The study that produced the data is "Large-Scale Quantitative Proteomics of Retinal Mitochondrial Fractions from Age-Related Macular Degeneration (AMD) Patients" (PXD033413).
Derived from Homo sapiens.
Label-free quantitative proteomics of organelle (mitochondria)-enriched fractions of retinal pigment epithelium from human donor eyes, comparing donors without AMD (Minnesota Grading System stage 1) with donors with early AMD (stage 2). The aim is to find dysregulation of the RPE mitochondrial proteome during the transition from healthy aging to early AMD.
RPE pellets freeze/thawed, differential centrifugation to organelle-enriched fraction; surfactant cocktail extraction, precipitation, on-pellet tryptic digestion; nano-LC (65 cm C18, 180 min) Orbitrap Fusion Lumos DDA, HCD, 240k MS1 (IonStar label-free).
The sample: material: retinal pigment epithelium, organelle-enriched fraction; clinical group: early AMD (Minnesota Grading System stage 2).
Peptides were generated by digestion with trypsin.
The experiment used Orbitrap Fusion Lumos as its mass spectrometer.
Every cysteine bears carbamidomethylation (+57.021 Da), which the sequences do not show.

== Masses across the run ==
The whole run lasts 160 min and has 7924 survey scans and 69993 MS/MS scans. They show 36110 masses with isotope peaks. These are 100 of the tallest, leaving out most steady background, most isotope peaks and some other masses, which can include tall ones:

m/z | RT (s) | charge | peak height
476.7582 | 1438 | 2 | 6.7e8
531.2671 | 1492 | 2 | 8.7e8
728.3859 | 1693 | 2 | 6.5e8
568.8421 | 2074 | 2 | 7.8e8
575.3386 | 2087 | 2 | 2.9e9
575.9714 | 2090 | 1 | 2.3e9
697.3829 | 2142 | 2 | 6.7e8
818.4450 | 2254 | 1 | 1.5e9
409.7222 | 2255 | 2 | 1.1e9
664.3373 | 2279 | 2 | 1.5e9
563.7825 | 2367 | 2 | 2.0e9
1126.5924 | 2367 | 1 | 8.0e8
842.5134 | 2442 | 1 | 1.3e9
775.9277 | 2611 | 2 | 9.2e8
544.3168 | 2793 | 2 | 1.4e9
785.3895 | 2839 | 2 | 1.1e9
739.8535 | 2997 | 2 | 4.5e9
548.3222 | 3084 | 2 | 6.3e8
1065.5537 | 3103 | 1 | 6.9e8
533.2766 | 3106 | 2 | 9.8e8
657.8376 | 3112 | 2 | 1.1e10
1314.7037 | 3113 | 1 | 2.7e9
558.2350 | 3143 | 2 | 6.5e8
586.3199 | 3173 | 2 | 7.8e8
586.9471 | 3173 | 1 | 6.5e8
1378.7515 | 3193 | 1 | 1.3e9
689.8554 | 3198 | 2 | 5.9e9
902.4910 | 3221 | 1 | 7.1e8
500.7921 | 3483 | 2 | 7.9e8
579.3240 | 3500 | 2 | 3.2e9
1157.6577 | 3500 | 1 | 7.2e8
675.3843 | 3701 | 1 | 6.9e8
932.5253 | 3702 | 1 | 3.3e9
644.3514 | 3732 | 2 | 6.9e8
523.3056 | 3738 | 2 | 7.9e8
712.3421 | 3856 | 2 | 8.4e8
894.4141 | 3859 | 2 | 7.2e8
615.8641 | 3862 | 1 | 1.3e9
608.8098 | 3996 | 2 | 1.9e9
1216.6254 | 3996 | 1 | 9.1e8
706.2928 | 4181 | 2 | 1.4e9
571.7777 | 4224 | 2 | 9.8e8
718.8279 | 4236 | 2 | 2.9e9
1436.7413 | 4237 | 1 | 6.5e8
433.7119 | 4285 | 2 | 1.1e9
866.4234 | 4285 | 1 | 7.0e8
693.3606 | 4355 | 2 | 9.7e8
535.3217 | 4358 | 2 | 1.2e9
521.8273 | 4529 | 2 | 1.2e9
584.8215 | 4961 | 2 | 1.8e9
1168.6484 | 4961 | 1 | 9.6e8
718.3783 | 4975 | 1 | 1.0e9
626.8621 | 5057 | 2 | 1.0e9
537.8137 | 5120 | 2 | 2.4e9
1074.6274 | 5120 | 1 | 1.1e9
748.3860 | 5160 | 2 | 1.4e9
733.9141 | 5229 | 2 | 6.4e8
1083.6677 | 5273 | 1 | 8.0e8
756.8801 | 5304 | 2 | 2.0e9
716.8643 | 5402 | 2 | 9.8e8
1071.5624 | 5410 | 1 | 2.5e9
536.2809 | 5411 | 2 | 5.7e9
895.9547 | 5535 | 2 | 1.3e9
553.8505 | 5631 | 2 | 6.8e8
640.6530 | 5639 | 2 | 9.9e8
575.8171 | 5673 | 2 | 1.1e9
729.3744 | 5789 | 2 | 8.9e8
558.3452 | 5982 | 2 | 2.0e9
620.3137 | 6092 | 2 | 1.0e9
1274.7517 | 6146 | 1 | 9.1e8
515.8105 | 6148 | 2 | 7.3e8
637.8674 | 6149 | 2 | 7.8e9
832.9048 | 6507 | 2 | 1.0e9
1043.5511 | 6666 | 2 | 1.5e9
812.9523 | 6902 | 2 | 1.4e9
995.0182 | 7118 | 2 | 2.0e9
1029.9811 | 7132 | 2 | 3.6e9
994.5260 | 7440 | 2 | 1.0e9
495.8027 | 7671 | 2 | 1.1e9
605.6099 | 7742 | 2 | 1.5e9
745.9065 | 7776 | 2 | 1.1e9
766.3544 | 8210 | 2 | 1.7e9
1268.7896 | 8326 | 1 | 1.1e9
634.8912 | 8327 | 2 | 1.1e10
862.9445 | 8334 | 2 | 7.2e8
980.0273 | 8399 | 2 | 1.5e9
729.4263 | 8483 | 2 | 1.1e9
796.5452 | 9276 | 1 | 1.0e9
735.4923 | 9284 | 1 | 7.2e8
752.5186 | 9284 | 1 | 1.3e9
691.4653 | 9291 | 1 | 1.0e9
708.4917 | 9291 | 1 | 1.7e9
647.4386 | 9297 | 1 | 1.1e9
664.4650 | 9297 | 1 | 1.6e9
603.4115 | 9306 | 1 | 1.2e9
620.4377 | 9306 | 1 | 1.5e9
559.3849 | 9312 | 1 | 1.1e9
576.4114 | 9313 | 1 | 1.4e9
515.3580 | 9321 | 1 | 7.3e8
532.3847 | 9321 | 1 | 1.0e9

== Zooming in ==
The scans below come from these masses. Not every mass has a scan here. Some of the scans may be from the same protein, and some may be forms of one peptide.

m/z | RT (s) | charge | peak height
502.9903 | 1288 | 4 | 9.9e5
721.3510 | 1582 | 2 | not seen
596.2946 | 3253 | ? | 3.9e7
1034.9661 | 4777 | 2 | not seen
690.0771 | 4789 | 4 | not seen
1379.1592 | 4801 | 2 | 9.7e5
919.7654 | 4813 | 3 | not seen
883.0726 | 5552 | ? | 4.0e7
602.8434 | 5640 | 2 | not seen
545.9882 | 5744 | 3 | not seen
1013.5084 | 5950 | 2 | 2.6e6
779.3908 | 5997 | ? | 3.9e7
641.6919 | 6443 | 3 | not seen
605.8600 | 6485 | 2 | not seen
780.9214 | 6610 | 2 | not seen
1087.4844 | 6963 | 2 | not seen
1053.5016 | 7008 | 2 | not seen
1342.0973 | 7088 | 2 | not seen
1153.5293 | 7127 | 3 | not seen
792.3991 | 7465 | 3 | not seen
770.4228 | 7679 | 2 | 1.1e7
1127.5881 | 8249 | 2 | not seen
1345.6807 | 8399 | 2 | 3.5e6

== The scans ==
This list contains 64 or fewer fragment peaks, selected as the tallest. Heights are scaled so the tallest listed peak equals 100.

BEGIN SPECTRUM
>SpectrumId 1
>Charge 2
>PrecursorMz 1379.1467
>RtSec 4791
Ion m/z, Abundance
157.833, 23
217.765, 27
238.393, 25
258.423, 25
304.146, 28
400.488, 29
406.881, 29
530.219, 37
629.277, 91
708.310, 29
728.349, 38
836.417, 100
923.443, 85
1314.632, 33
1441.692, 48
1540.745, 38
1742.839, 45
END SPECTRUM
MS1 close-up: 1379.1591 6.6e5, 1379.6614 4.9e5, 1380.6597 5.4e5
Candidates: {"VVGDEEVWTSDVQYQVSPFNHGHK": "strong, 90%"}
Source protein: Delta-1-pyrroline-5-carboxylate dehydrogenase, mitochondrial (ALDH4A1, P30038)
Fragment annotation: 629.277 b6, 728.349 b7, 836.417 y7, 923.443 y8, 1441.692 y12, 1540.745 y13, 1742.839 y15

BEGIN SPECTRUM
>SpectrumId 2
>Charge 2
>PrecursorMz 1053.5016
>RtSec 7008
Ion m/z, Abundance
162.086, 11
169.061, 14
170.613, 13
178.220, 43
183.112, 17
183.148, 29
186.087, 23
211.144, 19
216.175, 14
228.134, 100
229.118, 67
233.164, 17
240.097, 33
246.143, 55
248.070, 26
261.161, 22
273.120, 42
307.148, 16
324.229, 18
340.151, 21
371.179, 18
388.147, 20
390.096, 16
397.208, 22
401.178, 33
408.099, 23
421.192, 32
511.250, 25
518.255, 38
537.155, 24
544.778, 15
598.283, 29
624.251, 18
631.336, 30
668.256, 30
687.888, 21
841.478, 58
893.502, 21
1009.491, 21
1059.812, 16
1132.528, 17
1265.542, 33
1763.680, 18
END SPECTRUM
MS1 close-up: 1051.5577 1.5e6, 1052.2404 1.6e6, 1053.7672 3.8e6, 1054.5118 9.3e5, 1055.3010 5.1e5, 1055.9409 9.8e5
Candidates: {"IFCSCPIGENSPLLSGQQV": "strong, 90%"}
Source protein: Melanocyte protein PMEL (PMEL, P40967)
Fragment annotation: 228.134 y2-H2O, 229.118 y2-NH3, 233.164 a2, 246.143 y2, 261.161 b2, 273.120 SGQ internal, 324.229 PLL internal, 388.147 GENS internal, 397.208 PIGE internal, 401.178 SGQQ internal, 408.099 CSC internal, 421.192 b3, 511.250 PIGEN internal, 518.255 y5, 598.283 PIGENS internal, 631.336 y6, 668.256 b5, 841.478 y8, 1265.542 b11

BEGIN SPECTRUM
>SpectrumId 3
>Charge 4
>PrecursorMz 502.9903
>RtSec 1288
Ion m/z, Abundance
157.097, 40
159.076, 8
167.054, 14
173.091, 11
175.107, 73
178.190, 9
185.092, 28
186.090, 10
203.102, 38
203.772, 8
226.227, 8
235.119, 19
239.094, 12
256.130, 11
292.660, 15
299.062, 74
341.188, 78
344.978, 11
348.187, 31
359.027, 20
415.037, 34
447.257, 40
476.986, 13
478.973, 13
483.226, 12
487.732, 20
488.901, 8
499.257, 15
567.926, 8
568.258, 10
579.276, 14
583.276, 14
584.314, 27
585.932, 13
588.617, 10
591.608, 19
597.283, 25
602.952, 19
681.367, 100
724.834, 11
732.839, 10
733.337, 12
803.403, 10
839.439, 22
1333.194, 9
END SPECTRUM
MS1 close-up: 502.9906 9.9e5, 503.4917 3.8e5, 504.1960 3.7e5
Candidates: {"TTANR(+0.98)NHTDSAGTPHVSGGK": "very weak, 35%", "TTANRN(+0.98)HTDSAGTPHVSGGK": "very weak, 30%", "TTAN(+0.98)RNHTDSAGTPHVSGGK": "very weak, 20%"}
Localization is not certain.
Source protein: Sickle tail protein homolog (KIAA1217, Q5T5P2)
Fragment annotation, taking the likeliest candidate: 159.076 SA internal, 173.091 TA internal, 175.107 a2, 185.092 b2-H2O, 203.102 b2, 235.119 PH internal, 256.130 b3-H2O, 292.660 y6++, 341.188 y7++, 348.187 y4, 447.257 y5, 488.901 y15+++, 499.257 y11++, 579.276 y17+++, 584.314 y6, 602.952 y18+++, 681.367 y7, 732.839 y15++, 733.337 y15++ isotope, 839.439 y9

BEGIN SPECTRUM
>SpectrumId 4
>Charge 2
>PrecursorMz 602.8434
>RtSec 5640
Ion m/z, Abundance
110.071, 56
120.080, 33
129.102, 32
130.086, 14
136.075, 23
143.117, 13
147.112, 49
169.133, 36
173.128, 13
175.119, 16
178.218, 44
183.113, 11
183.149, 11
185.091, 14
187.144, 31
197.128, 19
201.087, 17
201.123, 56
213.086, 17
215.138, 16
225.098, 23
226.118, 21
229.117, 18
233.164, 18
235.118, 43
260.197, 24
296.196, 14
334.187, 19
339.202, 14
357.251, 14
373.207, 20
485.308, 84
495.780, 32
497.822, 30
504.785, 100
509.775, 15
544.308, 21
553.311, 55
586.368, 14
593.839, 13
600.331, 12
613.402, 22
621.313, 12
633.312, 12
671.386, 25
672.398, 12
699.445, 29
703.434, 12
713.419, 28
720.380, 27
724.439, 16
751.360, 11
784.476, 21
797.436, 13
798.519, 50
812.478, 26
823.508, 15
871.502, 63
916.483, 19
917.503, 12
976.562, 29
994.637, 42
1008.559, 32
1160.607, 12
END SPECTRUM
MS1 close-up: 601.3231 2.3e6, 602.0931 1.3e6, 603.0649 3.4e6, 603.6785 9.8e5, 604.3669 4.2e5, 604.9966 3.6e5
Candidates: {"VPHSLWPQIK": "very strong, 99%"}
Source protein: Delta-1-pyrroline-5-carboxylate dehydrogenase, mitochondrial (ALDH4A1, P30038)
Fragment annotation: 110.071 imm(H), 129.102 y1-H2O, 130.086 y1-NH3, 147.112 y1, 169.133 a2, 173.128 SL-CO internal, 183.113 SL-H2O internal, 197.128 b2, 201.123 SL internal, 225.098 HS internal, 226.118 PQ internal, 235.118 PH internal, 260.197 y2, 334.187 b3, 339.202 PQI internal, 485.308 y4, 495.780 y8-H2O++, 504.785 y8++, 544.308 y9-H2O++, 553.311 y9++, 593.839 prec-H2O++, 621.313 PHSLW internal, 671.386 y5, 720.380 b6, 784.476 y6, 871.502 y7, 1008.559 y8

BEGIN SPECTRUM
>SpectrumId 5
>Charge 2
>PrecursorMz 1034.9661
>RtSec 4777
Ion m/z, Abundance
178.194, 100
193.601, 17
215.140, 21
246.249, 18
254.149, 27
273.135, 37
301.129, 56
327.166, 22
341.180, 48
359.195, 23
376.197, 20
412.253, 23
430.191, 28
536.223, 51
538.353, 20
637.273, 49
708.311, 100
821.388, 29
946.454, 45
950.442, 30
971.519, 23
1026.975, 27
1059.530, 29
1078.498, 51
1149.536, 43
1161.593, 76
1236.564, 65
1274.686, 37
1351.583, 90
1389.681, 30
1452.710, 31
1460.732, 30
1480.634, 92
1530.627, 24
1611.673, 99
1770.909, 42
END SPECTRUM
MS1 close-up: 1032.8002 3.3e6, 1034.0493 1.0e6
Candidates: {"GTLSVMEDSAQEIATCNSR": "very strong, 99%"}
Source protein: Basal cell adhesion molecule (BCAM, P50895)
Fragment annotation: 215.140 TL internal, 254.149 b3-H2O, 341.180 b4-H2O, 359.195 b4, 376.197 y3, 536.223 y4, 637.273 y5, 708.311 y6, 821.388 y7, 950.442 y8, 1078.498 y9, 1149.536 y10, 1236.564 y11, 1351.583 y12, 1480.634 y13, 1611.673 y14

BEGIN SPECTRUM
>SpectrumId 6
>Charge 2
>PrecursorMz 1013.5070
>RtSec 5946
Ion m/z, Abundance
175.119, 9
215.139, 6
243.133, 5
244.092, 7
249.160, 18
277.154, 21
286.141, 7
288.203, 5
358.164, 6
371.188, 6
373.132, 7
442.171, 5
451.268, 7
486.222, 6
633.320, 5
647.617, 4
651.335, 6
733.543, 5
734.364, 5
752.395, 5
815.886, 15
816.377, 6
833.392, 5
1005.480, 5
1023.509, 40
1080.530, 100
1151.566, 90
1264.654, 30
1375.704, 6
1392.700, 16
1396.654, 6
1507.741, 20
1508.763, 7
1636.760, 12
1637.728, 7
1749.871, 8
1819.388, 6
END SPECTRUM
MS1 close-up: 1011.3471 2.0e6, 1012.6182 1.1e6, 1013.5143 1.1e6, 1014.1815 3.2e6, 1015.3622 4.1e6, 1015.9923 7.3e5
Candidates: {"YLLEDQLAGPSSTEAYIR": "very strong, 99%"}
Source protein: 1-phosphatidylinositol 4,5-bisphosphate phosphodiesterase delta-1 (PLCD1, P51178)
Fragment annotation: 175.119 y1, 215.139 LE-CO internal, 243.133 LE internal, 244.092 DQ internal, 249.160 a2, 277.154 b2, 288.203 y2, 373.132 EDQ internal, 451.268 y3, 486.222 LEDQ internal, 651.335 y5, 752.395 y6, 1023.509 y9, 1080.530 y10, 1151.566 y11, 1264.654 y12, 1375.704 y13-NH3, 1392.700 y13, 1507.741 y14, 1636.760 y15, 1749.871 y16

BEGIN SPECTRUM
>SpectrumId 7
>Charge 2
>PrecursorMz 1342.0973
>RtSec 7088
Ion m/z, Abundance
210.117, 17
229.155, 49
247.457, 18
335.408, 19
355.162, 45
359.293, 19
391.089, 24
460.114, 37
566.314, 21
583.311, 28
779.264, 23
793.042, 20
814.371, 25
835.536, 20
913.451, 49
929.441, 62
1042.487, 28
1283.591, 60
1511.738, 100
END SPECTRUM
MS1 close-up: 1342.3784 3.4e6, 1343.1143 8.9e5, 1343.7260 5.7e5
Candidates: {"CDDSVGYFVEPCIVESKDPQEPI": "strong, 90%"}
Source protein: Delta-1-pyrroline-5-carboxylate dehydrogenase, mitochondrial (ALDH4A1, P30038)
Fragment annotation: 229.155 y2, 355.162 PQE internal, 391.089 b3, 460.114 b4-H2O, 583.311 y5, 779.264 b7-H2O, 913.451 y8, 1042.487 y9, 1511.738 y13

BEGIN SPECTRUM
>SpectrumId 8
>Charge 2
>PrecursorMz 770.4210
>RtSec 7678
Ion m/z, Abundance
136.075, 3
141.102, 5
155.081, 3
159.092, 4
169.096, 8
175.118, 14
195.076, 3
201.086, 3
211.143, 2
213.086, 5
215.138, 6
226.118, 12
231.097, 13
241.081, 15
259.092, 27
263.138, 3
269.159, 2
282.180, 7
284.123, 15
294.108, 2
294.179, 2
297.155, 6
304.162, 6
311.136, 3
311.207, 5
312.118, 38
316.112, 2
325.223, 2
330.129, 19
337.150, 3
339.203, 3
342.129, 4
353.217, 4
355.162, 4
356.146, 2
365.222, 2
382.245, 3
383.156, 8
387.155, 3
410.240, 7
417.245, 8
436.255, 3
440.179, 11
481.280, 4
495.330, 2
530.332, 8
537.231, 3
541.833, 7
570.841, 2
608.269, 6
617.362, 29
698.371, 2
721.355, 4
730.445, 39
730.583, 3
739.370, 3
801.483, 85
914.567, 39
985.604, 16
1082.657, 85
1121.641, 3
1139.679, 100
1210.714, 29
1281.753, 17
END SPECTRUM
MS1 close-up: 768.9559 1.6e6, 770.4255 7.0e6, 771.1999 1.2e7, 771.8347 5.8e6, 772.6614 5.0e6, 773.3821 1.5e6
Candidates: {"EEAAGPALALSLIER": "very strong, 99%"}
Source protein: 1-phosphatidylinositol 4,5-bisphosphate phosphodiesterase delta-1 (PLCD1, P51178)
Fragment annotation: 141.102 PA-CO internal, 155.081 GP internal, 169.096 PA internal, 175.118 y1, 201.086 EA internal, 226.118 AGP internal, 231.097 a2, 241.081 b2-H2O, 259.092 b2, 282.180 PAL internal, 297.155 AAGP internal, 304.162 y2, 312.118 b3-H2O, 330.129 b3, 339.203 GPAL internal, 353.217 PALA internal, 383.156 b4-H2O, 417.245 y3, 440.179 b5-H2O, 530.332 y4, 537.231 b6-H2O, 541.833 y10++, 608.269 b7-H2O, 617.362 y5, 721.355 b8-H2O, 730.445 y6, 801.483 y7, 914.567 y8, 985.604 y9, 1082.657 y10, 1139.679 y11, 1210.714 y12, 1281.753 y13

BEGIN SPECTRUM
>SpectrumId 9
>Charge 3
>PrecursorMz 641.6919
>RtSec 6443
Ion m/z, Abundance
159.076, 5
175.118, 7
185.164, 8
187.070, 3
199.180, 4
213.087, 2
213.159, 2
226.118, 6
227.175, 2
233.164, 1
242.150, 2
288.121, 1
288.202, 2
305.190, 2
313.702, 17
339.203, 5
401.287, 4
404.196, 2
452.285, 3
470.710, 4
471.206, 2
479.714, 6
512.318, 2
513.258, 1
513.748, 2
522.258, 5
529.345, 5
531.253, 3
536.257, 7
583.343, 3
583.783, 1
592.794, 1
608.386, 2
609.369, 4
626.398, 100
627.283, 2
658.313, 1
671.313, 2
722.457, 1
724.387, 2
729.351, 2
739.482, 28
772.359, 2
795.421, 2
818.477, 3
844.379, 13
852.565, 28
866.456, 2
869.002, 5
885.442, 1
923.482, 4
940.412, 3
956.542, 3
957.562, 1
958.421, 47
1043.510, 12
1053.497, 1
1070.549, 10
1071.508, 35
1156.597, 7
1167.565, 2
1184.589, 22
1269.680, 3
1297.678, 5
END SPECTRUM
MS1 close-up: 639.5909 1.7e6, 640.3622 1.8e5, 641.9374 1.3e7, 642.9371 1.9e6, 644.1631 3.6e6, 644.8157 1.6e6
Candidates: {"DATSRPTDNILIPQLIR": "very strong, 99%"}
Source protein: Translocation protein SEC63 homolog (SEC63, Q9UGP8)
Fragment annotation: 159.076 a2, 175.118 y1, 187.070 b2, 199.180 IL-CO internal, 226.118 PQ internal, 227.175 IL internal, 242.150 QL internal, 288.121 b3, 288.202 y2, 305.190 y5-NH3++, 313.702 y5++, 339.203 IPQ internal, 401.287 y3, 452.285 LIPQ internal, 470.710 b9-H2O++, 471.206 b9-NH3++, 479.714 b9++, 512.318 y4-NH3, 529.345 y4, 531.253 b5, 536.257 b10++, 592.794 b11++, 609.369 y5-NH3, 626.398 y5, 722.457 y6-NH3, 729.351 b7, 739.482 y6, 818.477 y14++, 844.379 b8, 852.565 y7, 869.002 y15++, 940.412 b9-H2O, 958.421 b9, 1043.510 a10, 1053.497 b10-H2O, 1071.508 b10, 1156.597 a11, 1167.565 b11-NH3, 1184.589 b11, 1269.680 a12, 1297.678 b12

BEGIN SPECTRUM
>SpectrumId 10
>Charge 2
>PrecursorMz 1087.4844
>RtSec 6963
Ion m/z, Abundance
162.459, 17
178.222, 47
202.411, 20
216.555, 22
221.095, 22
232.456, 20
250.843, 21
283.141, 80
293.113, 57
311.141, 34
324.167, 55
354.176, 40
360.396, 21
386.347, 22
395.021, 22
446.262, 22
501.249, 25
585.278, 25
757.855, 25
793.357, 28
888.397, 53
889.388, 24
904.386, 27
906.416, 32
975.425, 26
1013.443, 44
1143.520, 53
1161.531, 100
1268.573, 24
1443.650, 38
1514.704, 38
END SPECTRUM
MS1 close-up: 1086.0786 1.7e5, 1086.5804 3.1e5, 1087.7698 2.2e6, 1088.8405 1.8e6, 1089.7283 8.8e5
Candidates: {"SVHFGGFSSPGTPGQAFYEMA": "strong, 90%"}
Source protein: 1-phosphatidylinositol 4,5-bisphosphate phosphodiesterase delta-1 (PLCD1, P51178)
Fragment annotation: 221.095 y2, 283.141 PGQ internal, 293.113 YE internal, 311.141 FY internal, 324.167 b3, 354.176 PGQA internal, 501.249 PGQAF internal, 585.278 b6, 757.855 b16++, 888.397 b9-H2O, 906.416 b9, 1013.443 y9, 1143.520 b12-H2O, 1161.531 b12, 1268.573 y12, 1514.704 b16

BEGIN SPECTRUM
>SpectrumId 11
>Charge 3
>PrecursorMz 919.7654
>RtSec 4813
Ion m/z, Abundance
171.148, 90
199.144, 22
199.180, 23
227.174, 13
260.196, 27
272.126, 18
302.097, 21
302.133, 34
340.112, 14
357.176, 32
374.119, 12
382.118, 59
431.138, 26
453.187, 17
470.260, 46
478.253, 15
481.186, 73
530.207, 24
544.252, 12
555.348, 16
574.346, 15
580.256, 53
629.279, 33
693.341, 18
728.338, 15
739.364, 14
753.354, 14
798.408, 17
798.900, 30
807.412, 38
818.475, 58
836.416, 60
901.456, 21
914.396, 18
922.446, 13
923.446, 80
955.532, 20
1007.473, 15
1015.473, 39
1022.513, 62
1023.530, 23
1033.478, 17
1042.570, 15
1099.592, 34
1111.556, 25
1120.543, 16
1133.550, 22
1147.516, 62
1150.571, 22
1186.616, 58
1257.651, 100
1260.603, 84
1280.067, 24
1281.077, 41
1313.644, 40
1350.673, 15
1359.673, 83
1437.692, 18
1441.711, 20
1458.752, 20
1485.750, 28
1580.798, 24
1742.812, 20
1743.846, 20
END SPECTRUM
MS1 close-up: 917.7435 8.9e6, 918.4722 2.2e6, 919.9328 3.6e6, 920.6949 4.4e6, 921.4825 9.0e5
The same neutral mass as scan 1, in a different charge state and at about the same time. Recurring here: scan 1's b6, b7, y7, y8, y12 and y15.
Candidates: {"VVGDEEVWTSDVQYQVSPFNHGHK": "very strong, 99%"}
Source protein: Delta-1-pyrroline-5-carboxylate dehydrogenase, mitochondrial (ALDH4A1, P30038)
Fragment annotation: 171.148 a2, 199.144 b2, 272.126 VGD internal, 302.097 GDE internal, 302.133 SDV internal, 374.119 DEE internal, 431.138 GDEE internal, 478.253 y4, 629.279 b6, 728.338 b7, 739.364 y6, 836.416 y7, 922.446 y16++, 923.446 y8, 1015.473 b9, 1022.513 y9, 1120.543 y19-H2O++, 1133.550 y10-NH3, 1150.571 y10, 1280.067 y22++, 1313.644 y11, 1441.711 y12, 1742.812 y15

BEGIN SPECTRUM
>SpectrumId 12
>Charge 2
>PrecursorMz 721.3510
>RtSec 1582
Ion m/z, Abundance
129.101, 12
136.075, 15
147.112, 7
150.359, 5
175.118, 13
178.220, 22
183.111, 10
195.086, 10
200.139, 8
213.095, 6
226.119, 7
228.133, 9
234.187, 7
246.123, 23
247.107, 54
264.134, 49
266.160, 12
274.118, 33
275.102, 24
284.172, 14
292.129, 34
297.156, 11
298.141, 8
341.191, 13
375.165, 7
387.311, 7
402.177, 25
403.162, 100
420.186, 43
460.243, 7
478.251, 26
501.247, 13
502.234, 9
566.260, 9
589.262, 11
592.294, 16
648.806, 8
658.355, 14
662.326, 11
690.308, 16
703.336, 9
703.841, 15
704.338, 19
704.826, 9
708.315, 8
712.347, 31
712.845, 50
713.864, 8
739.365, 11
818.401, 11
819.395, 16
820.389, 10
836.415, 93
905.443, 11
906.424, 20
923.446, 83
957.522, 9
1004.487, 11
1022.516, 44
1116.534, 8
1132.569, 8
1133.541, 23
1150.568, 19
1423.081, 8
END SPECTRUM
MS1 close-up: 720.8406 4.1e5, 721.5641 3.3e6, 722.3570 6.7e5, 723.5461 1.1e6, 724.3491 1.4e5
Compared with scan 11, this peptide measures about 1315.59 Da lighter. The peaks in common include scan 11's y4, y6, y7, y8, y9 and y10.
Candidates: {"QYQVSPFNHGHK": "very strong, 99%"}
Source protein: Delta-1-pyrroline-5-carboxylate dehydrogenase, mitochondrial (ALDH4A1, P30038)
Fragment annotation: 129.101 y1-H2O, 136.075 imm(Y), 147.112 y1, 195.086 HG internal, 200.139 QV-CO internal, 228.133 QV internal, 264.134 a2, 266.160 y2-H2O, 274.118 b2-H2O, 275.102 b2-NH3, 284.172 y2, 292.129 b2, 341.191 y3, 402.177 b3-H2O, 403.162 b3-NH3, 420.186 b3, 460.243 y4-H2O, 478.251 y4, 501.247 b4-H2O, 502.234 b4-NH3, 589.262 b5-NH3, 592.294 y5, 648.806 y11-NH3++, 690.308 PFNHGH internal, 703.336 b6, 712.347 prec-H2O++, 712.845 prec-NH3++, 739.365 y6, 819.395 y7-NH3, 836.415 y7, 905.443 y8-H2O, 906.424 y8-NH3, 923.446 y8, 1022.516 y9, 1132.569 y10-H2O, 1133.541 y10-NH3, 1150.568 y10

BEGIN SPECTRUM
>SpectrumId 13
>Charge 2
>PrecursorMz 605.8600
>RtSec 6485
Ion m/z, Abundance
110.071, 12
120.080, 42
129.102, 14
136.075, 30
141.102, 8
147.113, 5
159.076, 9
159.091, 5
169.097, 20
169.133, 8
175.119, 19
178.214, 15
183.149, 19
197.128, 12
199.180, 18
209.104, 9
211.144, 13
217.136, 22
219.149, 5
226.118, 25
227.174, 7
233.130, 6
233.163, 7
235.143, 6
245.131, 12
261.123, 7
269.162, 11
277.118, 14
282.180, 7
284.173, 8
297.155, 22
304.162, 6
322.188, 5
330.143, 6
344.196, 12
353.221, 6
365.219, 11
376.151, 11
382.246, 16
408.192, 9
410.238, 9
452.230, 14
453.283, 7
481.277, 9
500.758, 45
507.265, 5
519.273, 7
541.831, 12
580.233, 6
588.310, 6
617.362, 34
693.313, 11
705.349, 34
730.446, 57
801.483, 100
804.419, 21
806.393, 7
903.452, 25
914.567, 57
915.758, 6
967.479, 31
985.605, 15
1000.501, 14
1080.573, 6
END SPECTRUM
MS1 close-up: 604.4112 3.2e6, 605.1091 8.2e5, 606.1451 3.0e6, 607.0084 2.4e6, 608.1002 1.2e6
Compared with scan 8, the neutral mass is about 329.12 Da lighter. The peaks in common include scan 8's y1, y2, y5, y6, y7, y8, y9 and y10++.
Candidates: {"AGPALALSLIER": "very strong, 99%"}
Source protein: 1-phosphatidylinositol 4,5-bisphosphate phosphodiesterase delta-1 (PLCD1, P51178)
Fragment annotation: 175.119 y1, 226.118 b3, 269.162 a4, 282.180 PAL internal, 297.155 b4, 304.162 y2, 353.221 PALA internal, 382.246 a5, 410.238 b5, 453.283 a6, 481.277 b6, 541.831 y10++, 617.362 y5, 730.446 y6, 801.483 y7, 914.567 y8, 985.605 y9

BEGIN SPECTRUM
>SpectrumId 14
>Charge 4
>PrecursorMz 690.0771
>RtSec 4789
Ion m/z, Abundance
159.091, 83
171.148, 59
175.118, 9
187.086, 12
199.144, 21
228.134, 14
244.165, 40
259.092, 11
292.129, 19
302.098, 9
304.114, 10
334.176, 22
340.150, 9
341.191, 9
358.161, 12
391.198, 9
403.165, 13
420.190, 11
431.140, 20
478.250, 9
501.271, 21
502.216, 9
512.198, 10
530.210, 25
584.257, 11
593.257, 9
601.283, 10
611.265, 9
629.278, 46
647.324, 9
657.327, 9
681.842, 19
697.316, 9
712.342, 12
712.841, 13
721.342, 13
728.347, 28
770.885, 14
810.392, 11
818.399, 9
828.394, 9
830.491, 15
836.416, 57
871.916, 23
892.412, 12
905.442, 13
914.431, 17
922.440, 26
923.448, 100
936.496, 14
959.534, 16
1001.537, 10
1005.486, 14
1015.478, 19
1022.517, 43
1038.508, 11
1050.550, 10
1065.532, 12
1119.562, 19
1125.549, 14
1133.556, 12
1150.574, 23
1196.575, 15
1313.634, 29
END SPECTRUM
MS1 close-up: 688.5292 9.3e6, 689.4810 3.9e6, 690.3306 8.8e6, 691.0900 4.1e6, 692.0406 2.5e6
Same neutral mass as scan 1, at another charge and at about the same time. The peaks in common include scan 1's b6, b7, y7 and y8.
Candidates: {"VVGDEEVWTSDVQYQVSPFNHGHK": "very strong, 99%"}
Source protein: Delta-1-pyrroline-5-carboxylate dehydrogenase, mitochondrial (ALDH4A1, P30038)
Fragment annotation: 159.091 imm(W), 171.148 a2, 199.144 b2, 228.134 VQ internal, 259.092 EE internal, 292.129 QY internal, 302.098 GDE internal, 304.114 TSD internal, 340.150 EEV-H2O internal, 341.191 y3, 358.161 EEV internal, 391.198 VQY internal, 420.190 QYQ internal, 431.140 GDEE internal, 478.250 y4, 601.283 a6, 611.265 b6-H2O, 629.278 b6, 657.327 y11++, 712.342 y12-H2O++, 712.841 y12-NH3++, 721.342 y12++, 728.347 b7, 770.885 y13++, 828.394 y14++, 836.416 y7, 871.916 y15++, 905.442 y8-H2O, 914.431 b8, 922.440 y16++, 923.448 y8, 1005.486 y9-NH3, 1015.478 b9, 1022.517 y9, 1133.556 y10-NH3, 1150.574 y10, 1313.634 y11

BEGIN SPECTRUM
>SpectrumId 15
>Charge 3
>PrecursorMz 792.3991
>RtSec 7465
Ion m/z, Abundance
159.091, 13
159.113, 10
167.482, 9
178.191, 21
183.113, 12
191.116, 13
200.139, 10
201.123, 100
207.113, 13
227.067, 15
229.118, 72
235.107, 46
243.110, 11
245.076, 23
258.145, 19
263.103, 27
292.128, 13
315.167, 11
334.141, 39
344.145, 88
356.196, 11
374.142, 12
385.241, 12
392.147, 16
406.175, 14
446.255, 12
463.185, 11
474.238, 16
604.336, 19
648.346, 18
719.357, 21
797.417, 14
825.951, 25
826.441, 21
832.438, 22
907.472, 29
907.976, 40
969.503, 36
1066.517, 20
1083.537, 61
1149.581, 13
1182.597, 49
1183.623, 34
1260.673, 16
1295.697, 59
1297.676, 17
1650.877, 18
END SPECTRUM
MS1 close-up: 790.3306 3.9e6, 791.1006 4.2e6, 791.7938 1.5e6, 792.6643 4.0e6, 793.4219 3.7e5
Candidates: {"VEDFAYGANILVNHLDESLQK": "very strong, 99%"}
Source protein: Lecithin retinol acyltransferase (LRAT, O95237)
Fragment annotation: 201.123 a2, 207.113 AY-CO internal, 227.067 ED-H2O internal, 229.118 b2, 235.107 AY internal, 243.110 GAN internal, 245.076 ED internal, 258.145 y2-NH3, 263.103 DF internal, 292.128 AYG internal, 334.141 DFA internal, 344.145 b3, 392.147 EDF internal, 463.185 EDFA internal, 604.336 y5, 648.346 y11++, 719.357 y6, 825.951 y15++, 832.438 y7, 907.472 y16++, 907.976 y16++ isotope, 969.503 y8, 1066.517 y9-NH3, 1083.537 y9, 1182.597 y10, 1295.697 y11, 1650.877 y15

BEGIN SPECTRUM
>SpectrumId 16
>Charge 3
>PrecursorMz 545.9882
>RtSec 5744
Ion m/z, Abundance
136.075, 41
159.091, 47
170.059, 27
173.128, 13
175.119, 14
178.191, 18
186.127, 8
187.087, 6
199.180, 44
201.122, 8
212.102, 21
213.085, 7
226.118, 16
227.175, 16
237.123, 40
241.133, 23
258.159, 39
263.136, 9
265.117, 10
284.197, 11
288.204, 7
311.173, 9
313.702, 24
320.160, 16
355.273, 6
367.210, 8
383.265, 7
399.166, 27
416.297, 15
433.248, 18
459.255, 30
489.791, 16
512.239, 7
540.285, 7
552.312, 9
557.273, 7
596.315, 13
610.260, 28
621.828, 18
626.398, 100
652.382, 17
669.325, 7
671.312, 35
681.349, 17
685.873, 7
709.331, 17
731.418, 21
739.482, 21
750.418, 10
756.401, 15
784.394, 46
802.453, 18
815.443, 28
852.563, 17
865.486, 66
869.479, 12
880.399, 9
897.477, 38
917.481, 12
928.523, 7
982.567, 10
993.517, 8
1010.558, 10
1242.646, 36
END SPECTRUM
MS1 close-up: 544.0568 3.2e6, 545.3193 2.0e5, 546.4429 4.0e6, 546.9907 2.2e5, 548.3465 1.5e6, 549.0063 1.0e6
Against scan 9, the neutral mass is about 287.11 Da lighter. The peaks in common include that scan's y1, y2, y5, y5++, y6 and y7. Shifted by that mass: scan 9's b8 to 557.273 (b5 here), b9 to 671.312 (b6 here), b10 to 784.394 (b7 here), b11 to 897.477 (b8 here), b12 to 1010.558 (b9 here).
Candidates: {"SRPTDNILIPQLIR": "very strong, 99%"}
Source protein: Translocation protein SEC63 homolog (SEC63, Q9UGP8)
Fragment annotation: 175.119 y1, 288.204 y2, 313.702 y5++, 557.273 b5, 626.398 y5, 671.312 b6, 731.418 b13++, 739.482 y6, 756.401 a7, 784.394 b7, 852.563 y7, 869.479 a8, 897.477 b8, 982.567 a9, 1010.558 b9

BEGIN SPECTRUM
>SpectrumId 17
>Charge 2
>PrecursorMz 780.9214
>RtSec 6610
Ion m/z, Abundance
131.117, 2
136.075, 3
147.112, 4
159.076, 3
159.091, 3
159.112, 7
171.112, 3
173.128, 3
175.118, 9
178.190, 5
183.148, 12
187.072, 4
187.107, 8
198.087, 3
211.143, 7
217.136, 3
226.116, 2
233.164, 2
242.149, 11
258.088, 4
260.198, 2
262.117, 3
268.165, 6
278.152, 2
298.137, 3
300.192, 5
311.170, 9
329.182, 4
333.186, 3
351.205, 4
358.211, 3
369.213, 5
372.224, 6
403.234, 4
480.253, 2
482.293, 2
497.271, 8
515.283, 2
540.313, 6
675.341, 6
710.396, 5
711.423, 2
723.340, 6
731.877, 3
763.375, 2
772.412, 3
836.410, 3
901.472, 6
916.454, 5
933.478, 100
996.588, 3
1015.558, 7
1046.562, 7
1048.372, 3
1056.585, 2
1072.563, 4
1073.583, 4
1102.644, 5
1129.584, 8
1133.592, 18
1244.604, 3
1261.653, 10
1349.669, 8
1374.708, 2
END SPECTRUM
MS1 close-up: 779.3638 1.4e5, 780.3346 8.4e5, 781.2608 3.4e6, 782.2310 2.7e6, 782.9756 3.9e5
Candidates: {"SVIQSIPIFNETGR": "very strong, 99%"}
Source protein: Very-long-chain (3R)-3-hydroxyacyl-CoA dehydratase 3 (HACD3, Q9P035)
Fragment annotation: 159.076 TG internal, 159.112 a2, 175.118 y1, 183.148 IP-CO internal, 187.107 b2, 211.143 IP internal, 242.149 IQ internal, 262.117 FN internal, 300.192 b3, 311.170 IQS-H2O internal, 329.182 IQS internal, 333.186 y3, 358.211 PIF internal, 497.271 b5-H2O, 515.283 b5, 723.340 y6, 772.412 prec-NH3++, 916.454 y8-NH3, 933.478 y8, 1046.562 y9, 1133.592 y10, 1261.653 y11

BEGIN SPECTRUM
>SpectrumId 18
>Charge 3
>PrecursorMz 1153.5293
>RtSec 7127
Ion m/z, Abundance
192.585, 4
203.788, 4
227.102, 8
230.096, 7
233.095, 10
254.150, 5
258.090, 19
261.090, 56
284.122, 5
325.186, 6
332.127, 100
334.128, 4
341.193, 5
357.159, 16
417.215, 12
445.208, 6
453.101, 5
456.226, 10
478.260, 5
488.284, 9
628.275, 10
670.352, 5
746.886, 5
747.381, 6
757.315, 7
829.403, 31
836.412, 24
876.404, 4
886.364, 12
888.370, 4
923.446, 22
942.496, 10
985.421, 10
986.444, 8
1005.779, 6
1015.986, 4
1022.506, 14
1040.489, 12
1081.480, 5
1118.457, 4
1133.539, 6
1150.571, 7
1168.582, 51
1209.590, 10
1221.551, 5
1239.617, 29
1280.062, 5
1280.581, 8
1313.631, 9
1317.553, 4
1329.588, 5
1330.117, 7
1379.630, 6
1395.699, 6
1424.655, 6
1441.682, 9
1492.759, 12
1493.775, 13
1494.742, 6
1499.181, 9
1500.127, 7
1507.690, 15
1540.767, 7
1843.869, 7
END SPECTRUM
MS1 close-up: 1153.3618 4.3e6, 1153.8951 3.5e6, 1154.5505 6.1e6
Relative to scan 14, this peptide measures about 701.29 Da heavier. Recurring here: scan 14's y3, y4, y7, y8, y9, y10 and y11.
Candidates: {"MEAIPCVVGDEEVWTSDVQYQVSPFNHGHK": "strong, 90%"}
Source protein: Delta-1-pyrroline-5-carboxylate dehydrogenase, mitochondrial (ALDH4A1, P30038)
Fragment annotation: 230.096 PC-CO internal, 233.095 a2, 258.090 PC internal, 261.090 b2, 332.127 b3, 341.193 y3, 357.159 PCV internal, 417.215 a4, 445.208 b4, 456.226 PCVV internal, 478.260 y4, 628.275 PCVVGD internal, 836.412 y7, 923.446 y8, 1022.506 y9, 1133.539 y10-NH3, 1150.571 y10, 1280.062 y22++, 1313.631 y11, 1424.655 y12-NH3, 1441.682 y12, 1499.181 y26-NH3++, 1507.690 y26++, 1540.767 y13, 1843.869 y16
Further peaks fit a co-eluting peptide: AIGPTETPSWPAPDAAAEDSPGVAPELPEDEAIR (3+, m/z 1152.88): 488.284 y4, 829.403 y7, 1168.582 y10, 1239.617 y11, 1395.699 y13, 1492.759 y14

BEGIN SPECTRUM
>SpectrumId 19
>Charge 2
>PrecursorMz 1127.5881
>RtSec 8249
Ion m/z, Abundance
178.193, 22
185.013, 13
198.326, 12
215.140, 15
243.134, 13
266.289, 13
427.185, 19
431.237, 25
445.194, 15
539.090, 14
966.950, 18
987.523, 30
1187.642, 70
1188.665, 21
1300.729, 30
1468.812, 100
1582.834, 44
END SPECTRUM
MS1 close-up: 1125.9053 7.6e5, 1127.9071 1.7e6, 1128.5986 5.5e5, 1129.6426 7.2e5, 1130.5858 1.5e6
Candidates: {"ELSDVQNPAISITENVLHFK": "strong, 90%"}
Source protein: Very-long-chain (3R)-3-hydroxyacyl-CoA dehydratase 3 (HACD3, Q9P035)
Fragment annotation: 215.140 a2, 243.134 b2, 427.185 b4-H2O, 431.237 y3, 445.194 b4, 987.523 y8, 1187.642 y10, 1300.729 y11, 1468.812 y13, 1582.834 y14

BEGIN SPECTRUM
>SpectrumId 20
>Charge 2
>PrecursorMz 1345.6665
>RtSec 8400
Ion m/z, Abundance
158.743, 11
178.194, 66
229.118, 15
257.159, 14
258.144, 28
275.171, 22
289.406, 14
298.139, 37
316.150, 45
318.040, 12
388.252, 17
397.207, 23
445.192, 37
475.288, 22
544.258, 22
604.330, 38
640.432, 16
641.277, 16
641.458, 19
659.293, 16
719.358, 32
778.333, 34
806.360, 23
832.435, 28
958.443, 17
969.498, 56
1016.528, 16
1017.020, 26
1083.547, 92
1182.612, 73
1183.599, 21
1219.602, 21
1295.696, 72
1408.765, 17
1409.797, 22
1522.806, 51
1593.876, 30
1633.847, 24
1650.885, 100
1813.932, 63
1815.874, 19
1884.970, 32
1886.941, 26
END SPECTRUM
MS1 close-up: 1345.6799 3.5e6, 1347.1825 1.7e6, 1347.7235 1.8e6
Against scan 15, this peptide measures about 315.14 Da heavier. Shared peaks include that scan's y5, y6, y7, y8, y9, y10, y11 and y15. Shifted by that mass: scan 15's b2 to 544.258 (b5 here), b3 to 659.293 (b6 here).
Candidates: {"VDTVEDFAYGANILVNHLDESLQK": "very strong, 99%"}
Source protein: Lecithin retinol acyltransferase (LRAT, O95237)
Fragment annotation: 229.118 VE internal, 257.159 y2-H2O, 258.144 y2-NH3, 275.171 y2, 298.139 b3-H2O, 316.150 b3, 388.252 y3, 397.207 b4-H2O, 445.192 DTVE internal, 475.288 y4, 544.258 b5, 604.330 y5, 641.277 b6-H2O, 659.293 b6, 719.358 y6, 806.360 b7, 832.435 y7, 969.498 y8, 1016.528 y18++, 1083.547 y9, 1182.612 y10, 1295.696 y11, 1408.765 y12, 1522.806 y13, 1593.876 y14, 1633.847 y15-NH3, 1650.885 y15, 1813.932 y16, 1884.970 y17

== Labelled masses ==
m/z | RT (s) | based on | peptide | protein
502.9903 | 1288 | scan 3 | TTANR(+0.98)NHTDSAGTPHVSGGK (site uncertain) | KIAA1217
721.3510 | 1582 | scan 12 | QYQVSPFNHGHK | ALDH4A1
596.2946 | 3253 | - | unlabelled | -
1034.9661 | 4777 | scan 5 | GTLSVMEDSAQEIATCNSR | BCAM
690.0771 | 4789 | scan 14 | VVGDEEVWTSDVQYQVSPFNHGHK | ALDH4A1
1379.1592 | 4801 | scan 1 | VVGDEEVWTSDVQYQVSPFNHGHK | ALDH4A1
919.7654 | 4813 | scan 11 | VVGDEEVWTSDVQYQVSPFNHGHK | ALDH4A1
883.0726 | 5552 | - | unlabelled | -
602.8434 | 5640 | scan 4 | VPHSLWPQIK | ALDH4A1
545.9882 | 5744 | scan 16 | SRPTDNILIPQLIR | SEC63
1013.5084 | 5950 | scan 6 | YLLEDQLAGPSSTEAYIR | PLCD1
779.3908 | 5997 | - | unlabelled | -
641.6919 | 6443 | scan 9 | DATSRPTDNILIPQLIR | SEC63
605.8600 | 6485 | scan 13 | AGPALALSLIER | PLCD1
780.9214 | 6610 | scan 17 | SVIQSIPIFNETGR | HACD3
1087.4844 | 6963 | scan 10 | SVHFGGFSSPGTPGQAFYEMA | PLCD1
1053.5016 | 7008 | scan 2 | IFCSCPIGENSPLLSGQQV | PMEL
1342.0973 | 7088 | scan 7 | CDDSVGYFVEPCIVESKDPQEPI | ALDH4A1
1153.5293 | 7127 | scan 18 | MEAIPCVVGDEEVWTSDVQYQVSPFNHGHK | ALDH4A1
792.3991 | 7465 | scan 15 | VEDFAYGANILVNHLDESLQK | LRAT
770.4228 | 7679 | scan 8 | EEAAGPALALSLIER | PLCD1
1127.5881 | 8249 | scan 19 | ELSDVQNPAISITENVLHFK | HACD3
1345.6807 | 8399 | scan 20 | VDTVEDFAYGANILVNHLDESLQK | LRAT

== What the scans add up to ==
- Scans 1, 4, 7, 11, 12, 14 and 18: 5 peptides of Delta-1-pyrroline-5-carboxylate dehydrogenase, mitochondrial (ALDH4A1, P30038). These scans cover residues 61-90, 356-365 and 421-443 of its 563 residues.
- Scans 6, 8, 10 and 13: 4 peptides of 1-phosphatidylinositol 4,5-bisphosphate phosphodiesterase delta-1 (PLCD1, P51178). These scans cover residues 243-257, 314-331 and 501-521 of its 756 residues.
- Scans 9 and 16: 2 peptides of Translocation protein SEC63 homolog (SEC63, Q9UGP8). These scans cover residues 263-279 of its 760 residues.
- Scans 15 and 20: 2 peptides of Lecithin retinol acyltransferase (LRAT, O95237). These scans cover residues 110-133 of its 230 residues.
- Scans 17 and 19: 2 peptides of Very-long-chain (3R)-3-hydroxyacyl-CoA dehydratase 3 (HACD3, Q9P035). These scans cover residues 24-43 and 296-309 of its 362 residues.